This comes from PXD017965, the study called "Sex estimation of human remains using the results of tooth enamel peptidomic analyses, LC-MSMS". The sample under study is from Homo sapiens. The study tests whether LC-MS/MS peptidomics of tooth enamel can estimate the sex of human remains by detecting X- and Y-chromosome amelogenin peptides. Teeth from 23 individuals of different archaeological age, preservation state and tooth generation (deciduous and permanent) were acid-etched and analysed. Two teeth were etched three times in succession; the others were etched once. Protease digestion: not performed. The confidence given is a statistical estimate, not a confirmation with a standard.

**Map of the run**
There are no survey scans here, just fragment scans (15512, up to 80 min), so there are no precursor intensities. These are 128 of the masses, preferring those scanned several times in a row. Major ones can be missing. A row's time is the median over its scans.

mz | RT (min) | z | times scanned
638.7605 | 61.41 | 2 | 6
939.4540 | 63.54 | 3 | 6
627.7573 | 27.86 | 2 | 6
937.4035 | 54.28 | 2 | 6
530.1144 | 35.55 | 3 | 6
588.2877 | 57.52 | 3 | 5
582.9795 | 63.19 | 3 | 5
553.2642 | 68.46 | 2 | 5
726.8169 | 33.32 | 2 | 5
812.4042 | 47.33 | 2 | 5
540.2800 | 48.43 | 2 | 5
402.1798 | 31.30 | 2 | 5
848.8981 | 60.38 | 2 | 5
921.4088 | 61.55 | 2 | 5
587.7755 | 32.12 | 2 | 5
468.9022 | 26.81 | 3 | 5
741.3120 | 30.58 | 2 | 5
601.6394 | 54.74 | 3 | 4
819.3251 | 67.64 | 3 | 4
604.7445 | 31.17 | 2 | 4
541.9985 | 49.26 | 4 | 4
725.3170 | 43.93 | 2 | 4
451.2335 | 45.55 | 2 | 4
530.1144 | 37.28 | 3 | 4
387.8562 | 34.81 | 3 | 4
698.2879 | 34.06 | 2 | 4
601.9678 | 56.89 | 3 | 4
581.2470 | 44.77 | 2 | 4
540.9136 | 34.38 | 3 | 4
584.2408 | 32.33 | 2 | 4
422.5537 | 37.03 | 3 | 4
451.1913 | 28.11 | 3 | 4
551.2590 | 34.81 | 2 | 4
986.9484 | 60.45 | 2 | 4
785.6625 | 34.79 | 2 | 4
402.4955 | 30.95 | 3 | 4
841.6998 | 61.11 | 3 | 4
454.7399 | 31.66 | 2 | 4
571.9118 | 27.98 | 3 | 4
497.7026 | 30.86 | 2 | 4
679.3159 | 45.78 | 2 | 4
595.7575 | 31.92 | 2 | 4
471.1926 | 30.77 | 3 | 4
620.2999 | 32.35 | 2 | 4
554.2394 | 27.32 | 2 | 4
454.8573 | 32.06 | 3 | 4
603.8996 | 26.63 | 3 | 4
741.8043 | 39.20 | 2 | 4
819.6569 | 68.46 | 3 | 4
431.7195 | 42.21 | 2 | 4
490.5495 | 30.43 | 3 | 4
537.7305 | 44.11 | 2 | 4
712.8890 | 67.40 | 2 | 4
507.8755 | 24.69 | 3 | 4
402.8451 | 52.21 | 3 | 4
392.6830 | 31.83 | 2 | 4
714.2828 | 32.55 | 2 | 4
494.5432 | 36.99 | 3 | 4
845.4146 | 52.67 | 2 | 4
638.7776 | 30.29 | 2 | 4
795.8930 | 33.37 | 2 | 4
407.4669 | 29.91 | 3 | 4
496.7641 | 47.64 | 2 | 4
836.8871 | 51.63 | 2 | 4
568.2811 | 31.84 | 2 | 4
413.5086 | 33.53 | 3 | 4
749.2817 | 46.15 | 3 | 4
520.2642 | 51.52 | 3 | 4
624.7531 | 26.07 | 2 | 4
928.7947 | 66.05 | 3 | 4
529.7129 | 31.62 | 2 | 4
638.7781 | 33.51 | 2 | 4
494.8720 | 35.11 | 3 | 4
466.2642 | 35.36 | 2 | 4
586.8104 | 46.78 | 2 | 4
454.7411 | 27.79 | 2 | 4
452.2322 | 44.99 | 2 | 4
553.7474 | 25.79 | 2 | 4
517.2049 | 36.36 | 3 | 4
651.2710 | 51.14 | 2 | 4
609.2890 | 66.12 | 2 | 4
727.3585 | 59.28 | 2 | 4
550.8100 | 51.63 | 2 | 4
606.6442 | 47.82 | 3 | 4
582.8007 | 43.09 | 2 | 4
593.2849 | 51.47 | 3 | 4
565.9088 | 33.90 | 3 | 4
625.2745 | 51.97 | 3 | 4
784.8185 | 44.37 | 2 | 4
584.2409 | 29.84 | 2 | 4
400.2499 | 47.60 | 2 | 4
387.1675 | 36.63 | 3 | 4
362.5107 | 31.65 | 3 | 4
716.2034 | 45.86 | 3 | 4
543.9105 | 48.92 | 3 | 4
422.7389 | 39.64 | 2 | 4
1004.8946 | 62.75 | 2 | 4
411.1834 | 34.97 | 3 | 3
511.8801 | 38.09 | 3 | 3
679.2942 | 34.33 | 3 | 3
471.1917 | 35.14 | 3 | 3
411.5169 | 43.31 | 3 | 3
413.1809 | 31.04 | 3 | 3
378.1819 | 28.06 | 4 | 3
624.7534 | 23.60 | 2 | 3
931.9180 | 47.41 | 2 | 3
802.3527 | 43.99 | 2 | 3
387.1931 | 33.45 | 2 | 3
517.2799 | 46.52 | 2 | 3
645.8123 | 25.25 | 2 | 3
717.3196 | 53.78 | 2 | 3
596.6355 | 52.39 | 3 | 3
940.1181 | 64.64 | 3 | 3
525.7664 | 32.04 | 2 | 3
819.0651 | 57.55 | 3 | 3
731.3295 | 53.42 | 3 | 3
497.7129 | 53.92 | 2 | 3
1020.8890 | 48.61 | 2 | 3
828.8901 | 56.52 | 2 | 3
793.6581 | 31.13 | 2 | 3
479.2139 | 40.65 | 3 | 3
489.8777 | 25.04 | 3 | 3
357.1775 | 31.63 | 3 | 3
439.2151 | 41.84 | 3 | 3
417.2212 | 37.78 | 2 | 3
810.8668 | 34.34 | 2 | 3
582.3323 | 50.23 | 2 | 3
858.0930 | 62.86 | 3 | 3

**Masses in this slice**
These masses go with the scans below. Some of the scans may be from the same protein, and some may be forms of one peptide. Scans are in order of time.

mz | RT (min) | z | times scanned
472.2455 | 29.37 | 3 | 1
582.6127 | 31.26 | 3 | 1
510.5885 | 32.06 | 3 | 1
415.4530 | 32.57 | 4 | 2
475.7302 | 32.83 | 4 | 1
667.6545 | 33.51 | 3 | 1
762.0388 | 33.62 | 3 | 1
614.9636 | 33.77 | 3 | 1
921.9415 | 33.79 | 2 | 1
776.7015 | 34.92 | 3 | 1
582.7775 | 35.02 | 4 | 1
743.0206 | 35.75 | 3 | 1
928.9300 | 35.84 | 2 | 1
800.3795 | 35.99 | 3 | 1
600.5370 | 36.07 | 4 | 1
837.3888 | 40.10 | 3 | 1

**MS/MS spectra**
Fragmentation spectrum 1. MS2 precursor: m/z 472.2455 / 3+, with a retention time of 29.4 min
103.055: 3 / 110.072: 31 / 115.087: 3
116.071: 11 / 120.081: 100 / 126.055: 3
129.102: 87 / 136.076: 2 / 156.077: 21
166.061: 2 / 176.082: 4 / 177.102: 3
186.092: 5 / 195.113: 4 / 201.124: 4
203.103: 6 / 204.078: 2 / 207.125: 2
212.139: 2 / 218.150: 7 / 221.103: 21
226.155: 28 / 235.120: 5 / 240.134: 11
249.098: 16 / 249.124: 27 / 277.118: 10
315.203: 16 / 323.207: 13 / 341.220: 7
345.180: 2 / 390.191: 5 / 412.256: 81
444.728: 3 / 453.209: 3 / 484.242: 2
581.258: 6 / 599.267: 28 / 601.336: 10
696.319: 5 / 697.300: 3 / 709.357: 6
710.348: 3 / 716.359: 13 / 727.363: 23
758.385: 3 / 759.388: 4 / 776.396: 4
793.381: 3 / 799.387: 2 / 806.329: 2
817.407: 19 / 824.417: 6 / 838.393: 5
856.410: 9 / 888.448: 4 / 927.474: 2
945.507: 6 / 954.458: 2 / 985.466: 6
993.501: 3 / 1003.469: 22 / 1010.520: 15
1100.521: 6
Peptide: FEKPKEEDPPKA (near certain, 99%)
Peak assignments: y2 +KA = 218.150; y3 +P = 315.203; y4 +P = 412.256; y9 = 1010.520; b2 +FE = 277.118; b7 = 888.448; b7 2+ = 444.728; b8 +D = 1003.469; b9 +P = 1100.521; y2-NH3 = 201.124; y9-NH3 = 993.501; b8-H2O = 985.466; a2 = 249.124; internal-PPK = 323.207; internal-PKEE = 484.242; internal-PKEED = 599.267; internal-PKEEDP = 696.319; immonium F = 120.081

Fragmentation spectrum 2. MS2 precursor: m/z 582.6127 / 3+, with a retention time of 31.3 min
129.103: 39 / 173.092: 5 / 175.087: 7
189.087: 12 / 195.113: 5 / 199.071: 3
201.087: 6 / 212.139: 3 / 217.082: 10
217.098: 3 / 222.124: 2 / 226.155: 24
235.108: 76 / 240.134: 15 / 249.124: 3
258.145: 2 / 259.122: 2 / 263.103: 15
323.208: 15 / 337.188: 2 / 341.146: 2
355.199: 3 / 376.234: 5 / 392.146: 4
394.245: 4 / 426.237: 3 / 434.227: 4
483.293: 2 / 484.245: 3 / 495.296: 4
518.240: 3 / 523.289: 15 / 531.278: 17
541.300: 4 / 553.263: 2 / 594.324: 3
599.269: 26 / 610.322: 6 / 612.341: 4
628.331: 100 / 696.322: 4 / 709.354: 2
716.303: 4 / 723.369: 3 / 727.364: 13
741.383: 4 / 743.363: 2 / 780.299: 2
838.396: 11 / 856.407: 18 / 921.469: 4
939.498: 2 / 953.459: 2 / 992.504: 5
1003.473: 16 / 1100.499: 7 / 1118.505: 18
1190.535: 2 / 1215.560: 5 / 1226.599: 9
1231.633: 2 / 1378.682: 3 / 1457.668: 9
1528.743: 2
Peptide: DFEKPKEEDPPKAES (near certain, 99%)
Peak assignments: y4 = 434.227; y5 +P = 531.278; y6 +P = 628.331; y7 +D = 743.363; y11 = 1226.599; b2 +DF = 263.103; b3 +E = 392.146; b8 = 1003.473; b9 +D = 1118.505; b10 +P = 1215.560; y2-H2O = 217.082; y6-H2O = 610.322; b9-H2O = 1100.499; b10-H2O 2+ = 599.269; a2 = 235.108; internal-AE-CO = 173.092; internal-PP = 195.113; internal-AE = 201.087; internal-KP = 226.155; internal-EK-H2O = 240.134; internal-EK = 258.145; internal-PPK = 323.208; internal-EKP-H2O = 337.188; internal-EKP = 355.199; internal-PPKA = 394.245; internal-PKAE = 426.237; internal-EKPK = 483.293; internal-PKEE = 484.245; internal-PPKAE = 523.289; internal-PKEEDP = 696.322

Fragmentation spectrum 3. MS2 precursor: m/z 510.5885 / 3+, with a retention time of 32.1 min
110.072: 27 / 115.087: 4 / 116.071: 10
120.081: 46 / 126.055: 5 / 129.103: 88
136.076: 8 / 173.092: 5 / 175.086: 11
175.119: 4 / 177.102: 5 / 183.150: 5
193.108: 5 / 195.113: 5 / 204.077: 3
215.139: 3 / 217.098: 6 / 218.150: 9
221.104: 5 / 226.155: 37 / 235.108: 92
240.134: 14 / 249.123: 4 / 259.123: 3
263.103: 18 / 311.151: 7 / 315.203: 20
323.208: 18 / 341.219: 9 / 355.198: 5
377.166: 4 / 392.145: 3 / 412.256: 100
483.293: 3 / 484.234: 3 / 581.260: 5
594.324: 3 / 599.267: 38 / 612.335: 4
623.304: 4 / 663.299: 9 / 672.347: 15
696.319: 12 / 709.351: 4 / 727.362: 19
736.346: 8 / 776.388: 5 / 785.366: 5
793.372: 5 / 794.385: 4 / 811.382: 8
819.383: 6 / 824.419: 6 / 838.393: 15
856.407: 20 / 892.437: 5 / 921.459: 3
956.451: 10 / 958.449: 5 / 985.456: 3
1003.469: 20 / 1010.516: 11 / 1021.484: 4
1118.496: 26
Compared with scan 1, this peptide measures about 115.03 Da heavier. Recurring here: scan 1's y2, y3, y4 and y9. Shifted by that mass: scan 1's b2 to 392.145 (b3 here), b7 to 1003.469 (b8 here), b8 to 1118.496 (b9 here).
Peptide: DFEKPKEEDPPKA (near certain, 99%)
Peak assignments: y2 +KA = 218.150; y3 +P = 315.203; y4 +P = 412.256; y7 +EED = 785.366; y9 +PK = 1010.516; b2 +DF = 263.103; b3 +E = 392.145; b8 = 1003.469; b9 +D = 1118.496; b8-H2O = 985.456; a2 = 235.108; internal-PP = 195.113; internal-KP = 226.155; internal-PPK = 323.208; internal-EKP = 355.198; internal-EKPK = 483.293; internal-PKEED = 599.267; internal-PKEEDP = 696.319; immonium F = 120.081

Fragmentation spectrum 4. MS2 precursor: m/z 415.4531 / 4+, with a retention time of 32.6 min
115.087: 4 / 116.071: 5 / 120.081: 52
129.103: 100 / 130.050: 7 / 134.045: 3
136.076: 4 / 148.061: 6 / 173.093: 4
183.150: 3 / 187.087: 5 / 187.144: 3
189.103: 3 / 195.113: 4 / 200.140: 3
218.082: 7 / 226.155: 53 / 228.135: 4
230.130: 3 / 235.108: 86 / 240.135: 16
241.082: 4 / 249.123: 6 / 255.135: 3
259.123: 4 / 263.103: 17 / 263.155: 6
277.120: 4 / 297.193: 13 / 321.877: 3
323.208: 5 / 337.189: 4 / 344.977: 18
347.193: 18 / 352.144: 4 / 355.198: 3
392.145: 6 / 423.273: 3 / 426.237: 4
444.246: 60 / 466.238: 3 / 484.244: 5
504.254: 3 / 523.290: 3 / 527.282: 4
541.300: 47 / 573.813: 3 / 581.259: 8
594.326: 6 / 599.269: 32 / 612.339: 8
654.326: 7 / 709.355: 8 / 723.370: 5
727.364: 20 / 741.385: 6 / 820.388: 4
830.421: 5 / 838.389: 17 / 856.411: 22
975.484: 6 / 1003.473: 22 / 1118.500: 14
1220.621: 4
Against scan 2, this peptide measures about 87.03 Da lighter. Shared peaks include that scan's b2, b3, b8 and b9. Moved by the same mass: scan 2's y4 to 347.193 (y3 here), y5 to 444.246 (y4 here), y6 to 541.300 (y5 here).
Peptide: DFEKPKEEDPPKAE (near certain, 99%)
Peak assignments: y1 +E = 148.061; y3 +KA = 347.193; y4 +P = 444.246; y5 +P = 541.300; y12 3+ = 466.238; b2 +DF = 263.103; b3 +E = 392.145; b8 = 1003.473; b9 +D = 1118.500; y1-H2O = 130.050; y4-H2O = 426.237; y5-H2O = 523.290; a2 = 235.108; a8 = 975.484; internal-PP = 195.113; internal-KA = 200.140; internal-KP = 226.155; internal-FE-CO = 249.123; internal-FE = 277.120; internal-PKA = 297.193; internal-PPK = 323.208; internal-EKP-H2O = 337.189; internal-EKP = 355.198; internal-PKEE = 484.244; internal-PKEED = 599.269; immonium F = 120.081

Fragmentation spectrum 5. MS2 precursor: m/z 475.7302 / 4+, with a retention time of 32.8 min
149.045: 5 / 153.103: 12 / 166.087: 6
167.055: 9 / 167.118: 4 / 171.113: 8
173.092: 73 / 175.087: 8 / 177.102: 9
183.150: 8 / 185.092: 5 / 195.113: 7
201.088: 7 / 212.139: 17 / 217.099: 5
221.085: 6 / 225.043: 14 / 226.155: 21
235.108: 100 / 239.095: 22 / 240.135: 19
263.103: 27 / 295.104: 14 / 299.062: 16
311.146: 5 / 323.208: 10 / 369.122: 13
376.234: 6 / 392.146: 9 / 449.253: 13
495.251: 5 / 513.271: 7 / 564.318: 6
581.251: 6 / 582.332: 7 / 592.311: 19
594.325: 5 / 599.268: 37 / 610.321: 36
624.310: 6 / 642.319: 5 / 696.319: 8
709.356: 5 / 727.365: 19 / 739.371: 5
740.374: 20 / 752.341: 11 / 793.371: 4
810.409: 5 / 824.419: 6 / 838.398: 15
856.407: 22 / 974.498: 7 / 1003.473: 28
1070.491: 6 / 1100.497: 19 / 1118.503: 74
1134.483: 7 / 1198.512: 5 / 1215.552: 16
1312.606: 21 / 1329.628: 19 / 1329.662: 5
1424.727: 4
Compared with scan 2, the neutral mass is about 154.08 Da heavier. Shared peaks include scan 2's b2, b3, b8, b9 and b10.
Peptide: DFEKPKEEDPPKAESPG (near certain, 99%)
Peak assignments: y2 +PG = 173.092; b2 +DF = 263.103; b3 +E = 392.146; b8 = 1003.473; b9 +D = 1118.503; b10 +P = 1215.552; b11 +P = 1312.606; b9-H2O = 1100.497; a2 = 235.108; internal-PP-CO = 167.118; internal-SP = 185.092; internal-PP = 195.113; internal-AE = 201.088; internal-KP = 226.155; internal-PPK = 323.208; internal-PKAES = 513.271; internal-PKEED = 599.268; internal-PPKAES = 610.321; internal-PKEEDP = 696.319

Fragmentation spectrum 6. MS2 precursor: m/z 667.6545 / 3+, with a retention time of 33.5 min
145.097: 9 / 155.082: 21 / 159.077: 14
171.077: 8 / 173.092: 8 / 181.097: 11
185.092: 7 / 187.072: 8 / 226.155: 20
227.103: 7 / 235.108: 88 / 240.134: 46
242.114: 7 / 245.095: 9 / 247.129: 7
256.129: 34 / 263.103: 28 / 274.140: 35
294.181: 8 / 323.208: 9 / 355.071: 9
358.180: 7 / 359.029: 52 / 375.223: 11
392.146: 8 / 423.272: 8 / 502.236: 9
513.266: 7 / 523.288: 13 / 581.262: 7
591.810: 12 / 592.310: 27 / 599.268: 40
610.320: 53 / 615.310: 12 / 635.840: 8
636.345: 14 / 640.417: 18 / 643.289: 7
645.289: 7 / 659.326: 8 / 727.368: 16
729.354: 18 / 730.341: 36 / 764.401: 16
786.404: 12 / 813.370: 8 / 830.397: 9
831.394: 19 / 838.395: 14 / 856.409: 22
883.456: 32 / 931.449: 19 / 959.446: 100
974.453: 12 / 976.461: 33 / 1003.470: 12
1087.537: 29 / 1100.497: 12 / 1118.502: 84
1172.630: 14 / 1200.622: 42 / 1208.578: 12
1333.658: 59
Compared with scan 5, this peptide measures about 101.05 Da heavier. Shared peaks include scan 5's b2, b3, b8 and b9. Moved by the same mass: that scan's y2 to 274.140 (y3 here).
Peptide: DFEKPKEEDPPKAESPGT (very likely, 90%)
Peak assignments: y3 +PGT = 274.140; y8 = 786.404; y9 +P = 883.456; b2 +DF = 263.103; b3 +E = 392.146; b8 = 1003.470; b8 2+ = 502.236; b9 +D = 1118.502; y2-H2O = 159.077; y3-H2O = 256.129; b2-H2O = 245.095; b6-H2O = 727.368; b9-H2O = 1100.497; b10-H2O 2+ = 599.268; a2 = 235.108; internal-SPG = 242.114; internal-PPK = 323.208; internal-PKAES = 513.266; internal-PPKAE = 523.288; internal-PPKAES = 610.320

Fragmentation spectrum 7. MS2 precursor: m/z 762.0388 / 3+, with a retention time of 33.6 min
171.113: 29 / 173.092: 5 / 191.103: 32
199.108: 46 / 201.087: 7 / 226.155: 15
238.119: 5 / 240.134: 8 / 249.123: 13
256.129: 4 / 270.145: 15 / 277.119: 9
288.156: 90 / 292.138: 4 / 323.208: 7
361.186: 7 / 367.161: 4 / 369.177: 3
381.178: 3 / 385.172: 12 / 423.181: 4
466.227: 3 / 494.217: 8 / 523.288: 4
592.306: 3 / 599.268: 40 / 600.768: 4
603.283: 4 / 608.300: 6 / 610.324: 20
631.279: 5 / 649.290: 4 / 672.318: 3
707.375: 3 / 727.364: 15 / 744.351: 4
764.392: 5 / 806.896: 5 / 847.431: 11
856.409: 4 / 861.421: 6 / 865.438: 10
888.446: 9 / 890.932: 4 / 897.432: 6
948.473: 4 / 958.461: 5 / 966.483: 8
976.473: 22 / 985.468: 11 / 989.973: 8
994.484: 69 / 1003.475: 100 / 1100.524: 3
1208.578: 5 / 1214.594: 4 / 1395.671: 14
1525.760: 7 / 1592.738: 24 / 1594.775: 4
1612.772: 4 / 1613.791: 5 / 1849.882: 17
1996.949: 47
Compared with scan 1, this peptide measures about 869.38 Da heavier. Shared peaks include scan 1's b2, b7, b8 and b9.
Peptide: FEKPKEEDPPKAESPGTEPTA (very likely, 90%)
Peak assignments: y2 +TA = 191.103; y3 +P = 288.156; y7 = 672.318; b2 +FE = 277.119; b7 = 888.446; b8 +D = 1003.475; b9 +P = 1100.524; b13 = 1525.760; b14 +S = 1612.772; b14 2+ = 806.896; b18 = 1996.949; y2-H2O = 173.092; y3-H2O = 270.145; b8-H2O = 985.468; b14-H2O = 1594.775; b17-H2O = 1849.882; b18-H2O 2+ = 989.973; a2 = 249.123; internal-PT-CO = 171.113; internal-PT = 199.108; internal-AE = 201.087; internal-KP = 226.155; internal-PGT-H2O = 238.119; internal-PGT = 256.129; internal-PPK = 323.208; internal-AESP = 385.172; internal-PPKAE = 523.288; internal-PKEED = 599.268; internal-PPKAES = 610.324

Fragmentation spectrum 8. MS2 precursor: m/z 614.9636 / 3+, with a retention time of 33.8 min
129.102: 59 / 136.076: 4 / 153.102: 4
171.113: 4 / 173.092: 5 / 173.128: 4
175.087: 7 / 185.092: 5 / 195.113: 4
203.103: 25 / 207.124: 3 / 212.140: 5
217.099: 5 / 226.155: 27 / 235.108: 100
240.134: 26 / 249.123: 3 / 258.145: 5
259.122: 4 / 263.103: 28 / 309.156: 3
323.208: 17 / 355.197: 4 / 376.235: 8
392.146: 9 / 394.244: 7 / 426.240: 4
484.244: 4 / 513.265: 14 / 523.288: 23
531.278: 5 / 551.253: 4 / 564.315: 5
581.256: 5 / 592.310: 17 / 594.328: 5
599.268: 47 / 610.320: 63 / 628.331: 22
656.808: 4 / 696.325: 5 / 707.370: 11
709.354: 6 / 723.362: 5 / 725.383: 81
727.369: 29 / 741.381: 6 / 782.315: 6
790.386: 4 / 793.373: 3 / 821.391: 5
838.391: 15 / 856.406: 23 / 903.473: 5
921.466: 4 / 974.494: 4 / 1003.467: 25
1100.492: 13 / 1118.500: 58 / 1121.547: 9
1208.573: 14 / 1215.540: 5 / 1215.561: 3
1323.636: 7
Against scan 5, the neutral mass is about 57.02 Da lighter. Recurring here: that scan's b2, b3, b8, b9 and b10.
Peptide: DFEKPKEEDPPKAESP (near certain, 99%)
Peak assignments: y2 +SP = 203.103; y5 +KAE = 531.278; y6 +P = 628.331; y7 +P = 725.383; y12 = 1323.636; b2 +DF = 263.103; b3 +E = 392.146; b8 = 1003.467; b9 +D = 1118.500; b10 +P = 1215.561; b11 2+ +P = 656.808; y2-H2O = 185.092; y5-H2O = 513.265; y6-H2O = 610.320; y7-H2O = 707.370; y11-H2O = 1208.573; b9-H2O = 1100.492; a2 = 235.108; internal-PP = 195.113; internal-KP = 226.155; internal-EK-H2O = 240.134; internal-EK = 258.145; internal-PPK = 323.208; internal-EKP = 355.197; internal-PPKA = 394.244; internal-PKEE = 484.244; internal-PPKAE = 523.288; internal-PKEED = 599.268; internal-PKEEDP = 696.325

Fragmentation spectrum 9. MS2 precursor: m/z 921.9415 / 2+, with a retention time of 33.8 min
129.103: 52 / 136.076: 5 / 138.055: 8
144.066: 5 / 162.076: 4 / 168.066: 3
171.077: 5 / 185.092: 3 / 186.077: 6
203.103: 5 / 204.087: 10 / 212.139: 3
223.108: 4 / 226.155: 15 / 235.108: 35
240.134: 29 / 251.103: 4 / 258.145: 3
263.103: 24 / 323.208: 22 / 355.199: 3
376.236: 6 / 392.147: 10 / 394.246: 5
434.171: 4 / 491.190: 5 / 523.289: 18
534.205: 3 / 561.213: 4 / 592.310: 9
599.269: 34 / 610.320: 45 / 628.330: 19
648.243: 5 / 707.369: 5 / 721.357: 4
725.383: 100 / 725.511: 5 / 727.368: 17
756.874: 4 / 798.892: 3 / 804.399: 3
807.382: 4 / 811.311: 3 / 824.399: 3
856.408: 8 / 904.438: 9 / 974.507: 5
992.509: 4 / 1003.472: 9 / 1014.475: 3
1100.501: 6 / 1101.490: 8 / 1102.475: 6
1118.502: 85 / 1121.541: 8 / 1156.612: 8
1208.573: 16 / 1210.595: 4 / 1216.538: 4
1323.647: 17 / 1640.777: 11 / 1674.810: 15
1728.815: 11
Same neutral mass as scan 8, in a different charge state and at about the same time. Recurring here: scan 8's b2, b3, b8, b9, y2, y6, y7 and y12.
Peptide: DFEKPKEEDPPKAESP (very likely, 90%)
Peak assignments: y2 +SP = 203.103; y6 = 628.330; y7 +P = 725.383; y12 = 1323.647; b2 +DF = 263.103; b3 +E = 392.147; b8 = 1003.472; b9 +D = 1118.502; b14 = 1640.777; y2-H2O = 185.092; y6-H2O = 610.320; y7-H2O = 707.369; y11-H2O = 1208.573; b9-H2O = 1100.501; b10-H2O 2+ = 599.269; a2 = 235.108; internal-KP = 226.155; internal-EK-H2O = 240.134; internal-EK = 258.145; internal-PPK = 323.208; internal-EKP = 355.199; internal-PPKA = 394.246; internal-PPKAE = 523.289

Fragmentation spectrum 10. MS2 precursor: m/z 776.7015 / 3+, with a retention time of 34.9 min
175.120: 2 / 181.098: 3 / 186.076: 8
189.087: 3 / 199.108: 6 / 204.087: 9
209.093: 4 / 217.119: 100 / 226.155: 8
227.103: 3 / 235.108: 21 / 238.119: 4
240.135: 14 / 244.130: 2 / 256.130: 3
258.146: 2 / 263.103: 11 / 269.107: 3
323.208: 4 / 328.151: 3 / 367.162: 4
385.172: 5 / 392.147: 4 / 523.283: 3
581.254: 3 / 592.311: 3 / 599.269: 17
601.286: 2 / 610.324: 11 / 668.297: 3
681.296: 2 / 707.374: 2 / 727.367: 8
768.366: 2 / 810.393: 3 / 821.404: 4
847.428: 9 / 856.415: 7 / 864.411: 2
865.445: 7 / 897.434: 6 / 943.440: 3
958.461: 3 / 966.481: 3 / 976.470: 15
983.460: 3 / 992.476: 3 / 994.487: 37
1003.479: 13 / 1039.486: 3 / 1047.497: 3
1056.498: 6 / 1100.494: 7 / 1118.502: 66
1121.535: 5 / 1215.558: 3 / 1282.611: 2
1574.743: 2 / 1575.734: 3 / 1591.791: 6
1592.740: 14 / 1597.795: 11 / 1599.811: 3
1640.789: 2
Compared with scan 6, the neutral mass is about 327.14 Da heavier. Recurring here: that scan's b2, b3, b8 and b9. Shifted by that mass: scan 6's y3 to 601.286 (y6 here).
Peptide: DFEKPKEEDPPKAESPGTEPT (very likely, 90%)
Peak assignments: y2 +PT = 217.119; y6 = 601.286; y16 2+ = 856.415; b2 +DF = 263.103; b3 +E = 392.147; b8 = 1003.479; b9 +D = 1118.502; b10 +P = 1215.558; b14 = 1640.789; b15 2+ +S = 864.411; b19 2+ = 1056.498; y2-H2O = 199.108; y3-H2O = 328.151; b9-H2O = 1100.494; b18-NH3 2+ = 983.460; b19-H2O 2+ = 1047.497; a2 = 235.108; internal-EP-H2O = 209.093; internal-KP = 226.155; internal-EP = 227.103; internal-PGT-H2O = 238.119; internal-EK-H2O = 240.135; internal-PGT = 256.130; internal-EK = 258.146; internal-PPK = 323.208; internal-AESP = 385.172; internal-PKEED = 599.269; internal-PPKAES = 610.324

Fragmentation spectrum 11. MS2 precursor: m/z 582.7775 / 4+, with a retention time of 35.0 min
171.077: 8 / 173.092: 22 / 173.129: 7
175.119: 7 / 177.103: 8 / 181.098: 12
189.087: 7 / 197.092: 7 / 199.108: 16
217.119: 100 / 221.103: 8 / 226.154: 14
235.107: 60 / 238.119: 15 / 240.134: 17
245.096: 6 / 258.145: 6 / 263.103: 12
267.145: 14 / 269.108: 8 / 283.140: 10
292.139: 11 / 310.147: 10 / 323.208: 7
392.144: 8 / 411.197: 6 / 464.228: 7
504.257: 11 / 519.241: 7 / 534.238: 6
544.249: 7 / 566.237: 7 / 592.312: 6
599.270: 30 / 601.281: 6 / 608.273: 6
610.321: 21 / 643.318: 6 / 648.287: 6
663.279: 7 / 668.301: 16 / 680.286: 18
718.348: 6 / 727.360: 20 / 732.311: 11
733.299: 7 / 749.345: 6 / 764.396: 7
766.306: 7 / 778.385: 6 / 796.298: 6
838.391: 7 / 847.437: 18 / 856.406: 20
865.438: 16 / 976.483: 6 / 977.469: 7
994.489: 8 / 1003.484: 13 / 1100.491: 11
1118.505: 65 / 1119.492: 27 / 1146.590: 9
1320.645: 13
The same neutral mass as scan 10, in a different charge state and at about the same time. Shared peaks include scan 10's b2, b3, b8, b9, y2, y6 and y16 2+.
Peptide: DFEKPKEEDPPKAESPGTEPT (very likely, 90%)
Peak assignments: y2 +PT = 217.119; y6 = 601.281; y16 2+ = 856.406; b2 +DF = 263.103; b3 +E = 392.144; b8 = 1003.484; b9 +D = 1118.505; b10 2+ +P = 608.273; y2-H2O = 199.108; b2-H2O = 245.096; b9-H2O = 1100.491; b10-H2O 2+ = 599.270; b11-NH3 2+ = 648.287; a2 = 235.107; internal-KP = 226.154; internal-EK-H2O = 240.134; internal-EK = 258.145; internal-PPK = 323.208; internal-PPKAES = 610.321

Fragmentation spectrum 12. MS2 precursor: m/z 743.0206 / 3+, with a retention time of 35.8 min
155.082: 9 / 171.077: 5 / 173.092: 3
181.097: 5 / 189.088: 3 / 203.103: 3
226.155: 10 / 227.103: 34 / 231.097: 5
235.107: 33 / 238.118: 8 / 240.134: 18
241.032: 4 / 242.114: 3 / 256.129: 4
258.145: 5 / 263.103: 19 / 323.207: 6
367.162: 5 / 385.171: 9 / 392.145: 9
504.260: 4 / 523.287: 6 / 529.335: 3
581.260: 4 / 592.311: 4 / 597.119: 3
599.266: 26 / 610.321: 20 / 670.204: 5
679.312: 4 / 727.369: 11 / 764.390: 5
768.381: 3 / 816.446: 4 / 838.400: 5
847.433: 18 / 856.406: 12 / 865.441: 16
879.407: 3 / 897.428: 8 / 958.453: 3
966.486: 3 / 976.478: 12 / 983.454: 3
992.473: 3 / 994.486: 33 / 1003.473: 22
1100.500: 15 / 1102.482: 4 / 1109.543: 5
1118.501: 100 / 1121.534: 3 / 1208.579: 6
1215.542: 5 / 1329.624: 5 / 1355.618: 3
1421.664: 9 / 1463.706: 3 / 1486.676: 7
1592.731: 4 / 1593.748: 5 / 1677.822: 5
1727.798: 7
Relative to scan 11, this peptide measures about 101.04 Da lighter. The peaks in common include that scan's b2, b3, b8 and b9.
Peptide: DFEKPKEEDPPKAESPGTEP (very likely, 90%)
Peak assignments: y11 = 1109.543; b2 +DF = 263.103; b3 +E = 392.145; b8 = 1003.473; b9 +D = 1118.501; b10 +P = 1215.542; b15 = 1727.798; y2-H2O = 227.103; y4-H2O = 385.171; y9-H2O = 897.428; y10-H2O = 994.486; y15-H2O = 1592.731; y15-NH3 = 1593.748; b6-H2O = 727.369; b7-H2O = 856.406; b9-H2O = 1100.500; b10-H2O 2+ = 599.266; b18-NH3 2+ = 983.454; a2 = 235.107; internal-PG = 155.082; internal-TE-CO = 203.103; internal-KP = 226.155; internal-TE = 231.097; internal-PGT-H2O = 238.118; internal-EK-H2O = 240.134; internal-SPG = 242.114; internal-PGT = 256.129; internal-EK = 258.145; internal-PPK = 323.207; internal-PPKAE = 523.287; internal-PPKAES = 610.321

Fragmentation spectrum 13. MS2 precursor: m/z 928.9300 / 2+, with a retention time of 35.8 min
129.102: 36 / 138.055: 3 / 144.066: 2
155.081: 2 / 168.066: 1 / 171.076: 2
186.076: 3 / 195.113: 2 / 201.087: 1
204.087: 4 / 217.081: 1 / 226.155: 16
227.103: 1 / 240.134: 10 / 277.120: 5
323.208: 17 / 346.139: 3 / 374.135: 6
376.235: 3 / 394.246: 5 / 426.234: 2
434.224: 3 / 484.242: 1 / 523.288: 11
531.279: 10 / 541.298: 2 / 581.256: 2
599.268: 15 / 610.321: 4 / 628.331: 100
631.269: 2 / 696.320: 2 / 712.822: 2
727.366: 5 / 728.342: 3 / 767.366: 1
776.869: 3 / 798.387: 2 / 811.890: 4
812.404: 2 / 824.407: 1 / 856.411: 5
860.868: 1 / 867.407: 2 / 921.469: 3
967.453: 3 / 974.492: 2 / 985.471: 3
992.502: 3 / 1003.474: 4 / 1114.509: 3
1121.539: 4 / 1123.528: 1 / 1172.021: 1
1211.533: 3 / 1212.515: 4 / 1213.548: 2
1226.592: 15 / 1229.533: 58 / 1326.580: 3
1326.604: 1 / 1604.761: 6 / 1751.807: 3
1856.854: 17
Relative to scan 2, the neutral mass is about 111.03 Da heavier. Shared peaks include that scan's y4, y5, y6 and y11. Moved by the same mass: that scan's b2 to 374.135 (b3 here), b8 to 1114.509 (b9 here), b9 to 1229.533 (b10 here), b10 to 1326.580 (b11 here).
Peptide: [Gln->pyro-Glu]-QDFEKPKEEDPPKAES (near certain, 99%)
Peak assignments: y4 = 434.224; y5 +P = 531.279; y6 +P = 628.331; y11 = 1226.592; b3 +[Gln->pyro-Glu]-QDF = 374.135; b5 +EK = 631.269; b7 +PK = 856.411; b8 +E = 985.471; b9 +E = 1114.509; b10 +D = 1229.533; b11 +P = 1326.580; b14 2+ +PKA = 811.890; b15 +E = 1751.807; y2-H2O = 217.081; y6-H2O = 610.321; b8-H2O = 967.453; b10-H2O = 1211.533; b10-NH3 = 1212.515; b13-H2O 2+ = 767.366; b14-H2O = 1604.761; b15-H2O 2+ = 867.407; a3 = 346.139; parent = 1856.854; internal-PP = 195.113; internal-AE = 201.087; internal-KP = 226.155; internal-FE = 277.120; internal-PPK = 323.208; internal-PPKA = 394.246; internal-PKAE = 426.234; internal-PKEE = 484.242; internal-PPKAE = 523.288; internal-PKEED = 599.268; internal-PKEEDP = 696.320

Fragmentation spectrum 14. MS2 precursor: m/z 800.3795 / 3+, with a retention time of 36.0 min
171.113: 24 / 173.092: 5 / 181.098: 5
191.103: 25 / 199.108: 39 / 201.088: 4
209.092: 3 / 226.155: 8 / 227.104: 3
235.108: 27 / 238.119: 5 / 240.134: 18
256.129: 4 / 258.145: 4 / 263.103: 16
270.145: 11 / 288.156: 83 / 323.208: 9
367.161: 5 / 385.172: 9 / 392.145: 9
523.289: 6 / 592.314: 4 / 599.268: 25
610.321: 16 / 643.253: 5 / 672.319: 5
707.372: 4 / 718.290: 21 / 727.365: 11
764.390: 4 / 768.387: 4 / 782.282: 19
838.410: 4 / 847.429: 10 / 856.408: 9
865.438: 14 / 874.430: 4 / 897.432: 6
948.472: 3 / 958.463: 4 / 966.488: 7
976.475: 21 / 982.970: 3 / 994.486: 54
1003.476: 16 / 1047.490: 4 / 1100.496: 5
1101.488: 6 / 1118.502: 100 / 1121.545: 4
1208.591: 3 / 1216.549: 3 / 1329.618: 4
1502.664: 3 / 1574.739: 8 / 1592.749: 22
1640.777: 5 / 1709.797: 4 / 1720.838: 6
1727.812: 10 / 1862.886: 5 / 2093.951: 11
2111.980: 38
Against scan 10, the neutral mass is about 71.03 Da heavier. Recurring here: scan 10's b2, b3, b8, b9 and b14. Shifted by that mass: scan 10's y2 to 288.156 (y3 here), y6 to 672.319 (y7 here).
Peptide: DFEKPKEEDPPKAESPGTEPTA (very likely, 90%)
Peak assignments: y2 +TA = 191.103; y3 +P = 288.156; y7 = 672.319; b2 +DF = 263.103; b3 +E = 392.145; b7 = 874.430; b8 +E = 1003.476; b9 +D = 1118.502; b14 = 1640.777; b15 +S = 1727.812; b19 = 2111.980; y2-H2O = 173.092; y3-H2O = 270.145; b9-H2O = 1100.496; b15-H2O = 1709.797; b18-H2O 2+ = 982.970; b19-H2O = 2093.951; b19-H2O 2+ = 1047.490; a2 = 235.108; internal-PT-CO = 171.113; internal-PT-H2O = 181.098; internal-PT = 199.108; internal-AE = 201.088; internal-EP-H2O = 209.092; internal-KP = 226.155; internal-EP = 227.104; internal-PGT-H2O = 238.119; internal-EK-H2O = 240.134; internal-PGT = 256.129; internal-EK = 258.145; internal-PPK = 323.208; internal-AESP = 385.172; internal-PPKAE = 523.289; internal-PKEED = 599.268; internal-PPKAES = 610.321

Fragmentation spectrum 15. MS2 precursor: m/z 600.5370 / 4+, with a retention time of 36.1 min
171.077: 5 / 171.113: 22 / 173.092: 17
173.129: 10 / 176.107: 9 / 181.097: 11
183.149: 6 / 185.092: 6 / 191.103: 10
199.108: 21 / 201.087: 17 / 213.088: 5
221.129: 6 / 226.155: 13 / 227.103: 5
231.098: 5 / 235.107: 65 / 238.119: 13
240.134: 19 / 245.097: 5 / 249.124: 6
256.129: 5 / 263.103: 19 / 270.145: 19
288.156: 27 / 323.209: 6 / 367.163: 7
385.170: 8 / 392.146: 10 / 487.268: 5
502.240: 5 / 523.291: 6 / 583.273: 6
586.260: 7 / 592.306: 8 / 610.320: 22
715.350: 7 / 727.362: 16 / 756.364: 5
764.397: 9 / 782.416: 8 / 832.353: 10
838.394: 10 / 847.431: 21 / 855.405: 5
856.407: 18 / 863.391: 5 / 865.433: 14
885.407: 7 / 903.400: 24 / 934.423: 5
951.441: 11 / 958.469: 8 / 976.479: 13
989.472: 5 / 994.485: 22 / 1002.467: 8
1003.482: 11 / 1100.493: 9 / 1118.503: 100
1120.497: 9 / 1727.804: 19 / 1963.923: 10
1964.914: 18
The same neutral mass as scan 14, in a different charge state and at about the same time. The peaks in common include scan 14's b2, b3, b8, b9, b15, y2 and y3.
Peptide: DFEKPKEEDPPKAESPGTEPTA (very likely, 90%)
Peak assignments: y2 +TA = 191.103; y3 +P = 288.156; b2 +DF = 263.103; b3 +E = 392.146; b8 = 1003.482; b8 2+ = 502.240; b9 +D = 1118.503; b15 = 1727.804; y2-H2O = 173.092; y3-H2O = 270.145; b9-H2O = 1100.493; b15-H2O 2+ = 855.405; b18-H2O = 1964.914; a2 = 235.107; internal-PT-CO = 171.113; internal-PT-H2O = 181.097; internal-SP = 185.092; internal-PT = 199.108; internal-AE = 201.087; internal-DP = 213.088; internal-KP = 226.155; internal-EP = 227.103; internal-TE = 231.098; internal-PGT-H2O = 238.119; internal-PGT = 256.129; internal-PPK = 323.209; internal-AESP = 385.170; internal-PPKAE = 523.291; internal-PGTEPT = 583.273; internal-PPKAES = 610.320

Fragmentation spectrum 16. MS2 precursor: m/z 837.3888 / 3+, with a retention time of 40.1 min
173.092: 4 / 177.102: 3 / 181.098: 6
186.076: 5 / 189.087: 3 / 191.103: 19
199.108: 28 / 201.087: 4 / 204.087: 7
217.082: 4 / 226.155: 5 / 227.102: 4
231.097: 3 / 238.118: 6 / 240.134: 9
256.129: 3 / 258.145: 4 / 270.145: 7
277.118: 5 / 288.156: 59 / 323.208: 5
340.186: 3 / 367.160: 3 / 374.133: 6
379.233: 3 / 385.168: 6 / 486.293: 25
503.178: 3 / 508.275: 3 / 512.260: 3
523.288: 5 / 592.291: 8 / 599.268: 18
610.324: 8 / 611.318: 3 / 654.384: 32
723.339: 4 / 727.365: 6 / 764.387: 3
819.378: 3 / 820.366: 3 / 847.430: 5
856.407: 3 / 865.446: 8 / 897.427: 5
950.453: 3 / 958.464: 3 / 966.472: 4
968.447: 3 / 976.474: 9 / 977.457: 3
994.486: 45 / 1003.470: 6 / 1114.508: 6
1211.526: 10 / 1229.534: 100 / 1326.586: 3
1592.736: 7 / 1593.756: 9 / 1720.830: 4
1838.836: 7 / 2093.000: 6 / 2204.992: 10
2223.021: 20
Relative to scan 13, this peptide measures about 653.30 Da heavier. Shared peaks include scan 13's b3, b9, b10 and b11.
Peptide: [Gln->pyro-Glu]-QDFEKPKEEDPPKAESPGTEPTA (very likely, 90%)
Peak assignments: y2 +TA = 191.103; y3 +P = 288.156; b3 +[Gln->pyro-Glu]-QDF = 374.133; b4 +E = 503.178; b9 = 1114.508; b10 +D = 1229.534; b11 +P = 1326.586; b16 = 1838.836; b17 2+ +P = 968.447; b20 +GTE = 2223.021; y2-H2O = 173.092; y3-H2O = 270.145; b10-H2O = 1211.526; b20-H2O = 2204.992; internal-PT-H2O = 181.098; internal-ES-CO = 189.087; internal-PT = 199.108; internal-AE = 201.087; internal-ES = 217.082; internal-KP = 226.155; internal-EP = 227.102; internal-TE = 231.097; internal-PGT-H2O = 238.118; internal-EK-H2O = 240.134; internal-PGT = 256.129; internal-EK = 258.145; internal-FE = 277.118; internal-PPK = 323.208; internal-PPKAE = 523.288; internal-PKEED = 599.268; internal-PPKAES = 610.324

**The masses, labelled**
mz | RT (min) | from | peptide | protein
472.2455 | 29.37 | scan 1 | FEKPKEEDPPKA | ENAM
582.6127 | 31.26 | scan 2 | DFEKPKEEDPPKAES | ENAM
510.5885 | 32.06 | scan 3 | DFEKPKEEDPPKA | ENAM
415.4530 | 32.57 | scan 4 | DFEKPKEEDPPKAE | ENAM
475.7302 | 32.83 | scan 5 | DFEKPKEEDPPKAESPG | ENAM
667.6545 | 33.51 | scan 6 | DFEKPKEEDPPKAESPGT | ENAM
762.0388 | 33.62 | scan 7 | FEKPKEEDPPKAESPGTEPTA | ENAM
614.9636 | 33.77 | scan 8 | DFEKPKEEDPPKAESP | ENAM
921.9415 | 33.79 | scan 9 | DFEKPKEEDPPKAESP | ENAM
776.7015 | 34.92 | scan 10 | DFEKPKEEDPPKAESPGTEPT | ENAM
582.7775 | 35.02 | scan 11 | DFEKPKEEDPPKAESPGTEPT | ENAM
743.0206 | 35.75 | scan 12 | DFEKPKEEDPPKAESPGTEP | ENAM
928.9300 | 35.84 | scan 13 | [Gln->pyro-Glu]-QDFEKPKEEDPPKAES | ENAM
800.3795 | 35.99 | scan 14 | DFEKPKEEDPPKAESPGTEPTA | ENAM
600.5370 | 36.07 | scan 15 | DFEKPKEEDPPKAESPGTEPTA | ENAM
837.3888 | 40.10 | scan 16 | [Gln->pyro-Glu]-QDFEKPKEEDPPKAESPGTEPTA | ENAM

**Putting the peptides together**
- Scans 1, 2, 3, 4, 5, 6, 7, 8, 9, 10, 11, 12, 13, 14, 15 and 16: 13 peptides of Enamelin (ENAM, Q9NRM1). These scans cover residues 222-244 of its 1142 residues.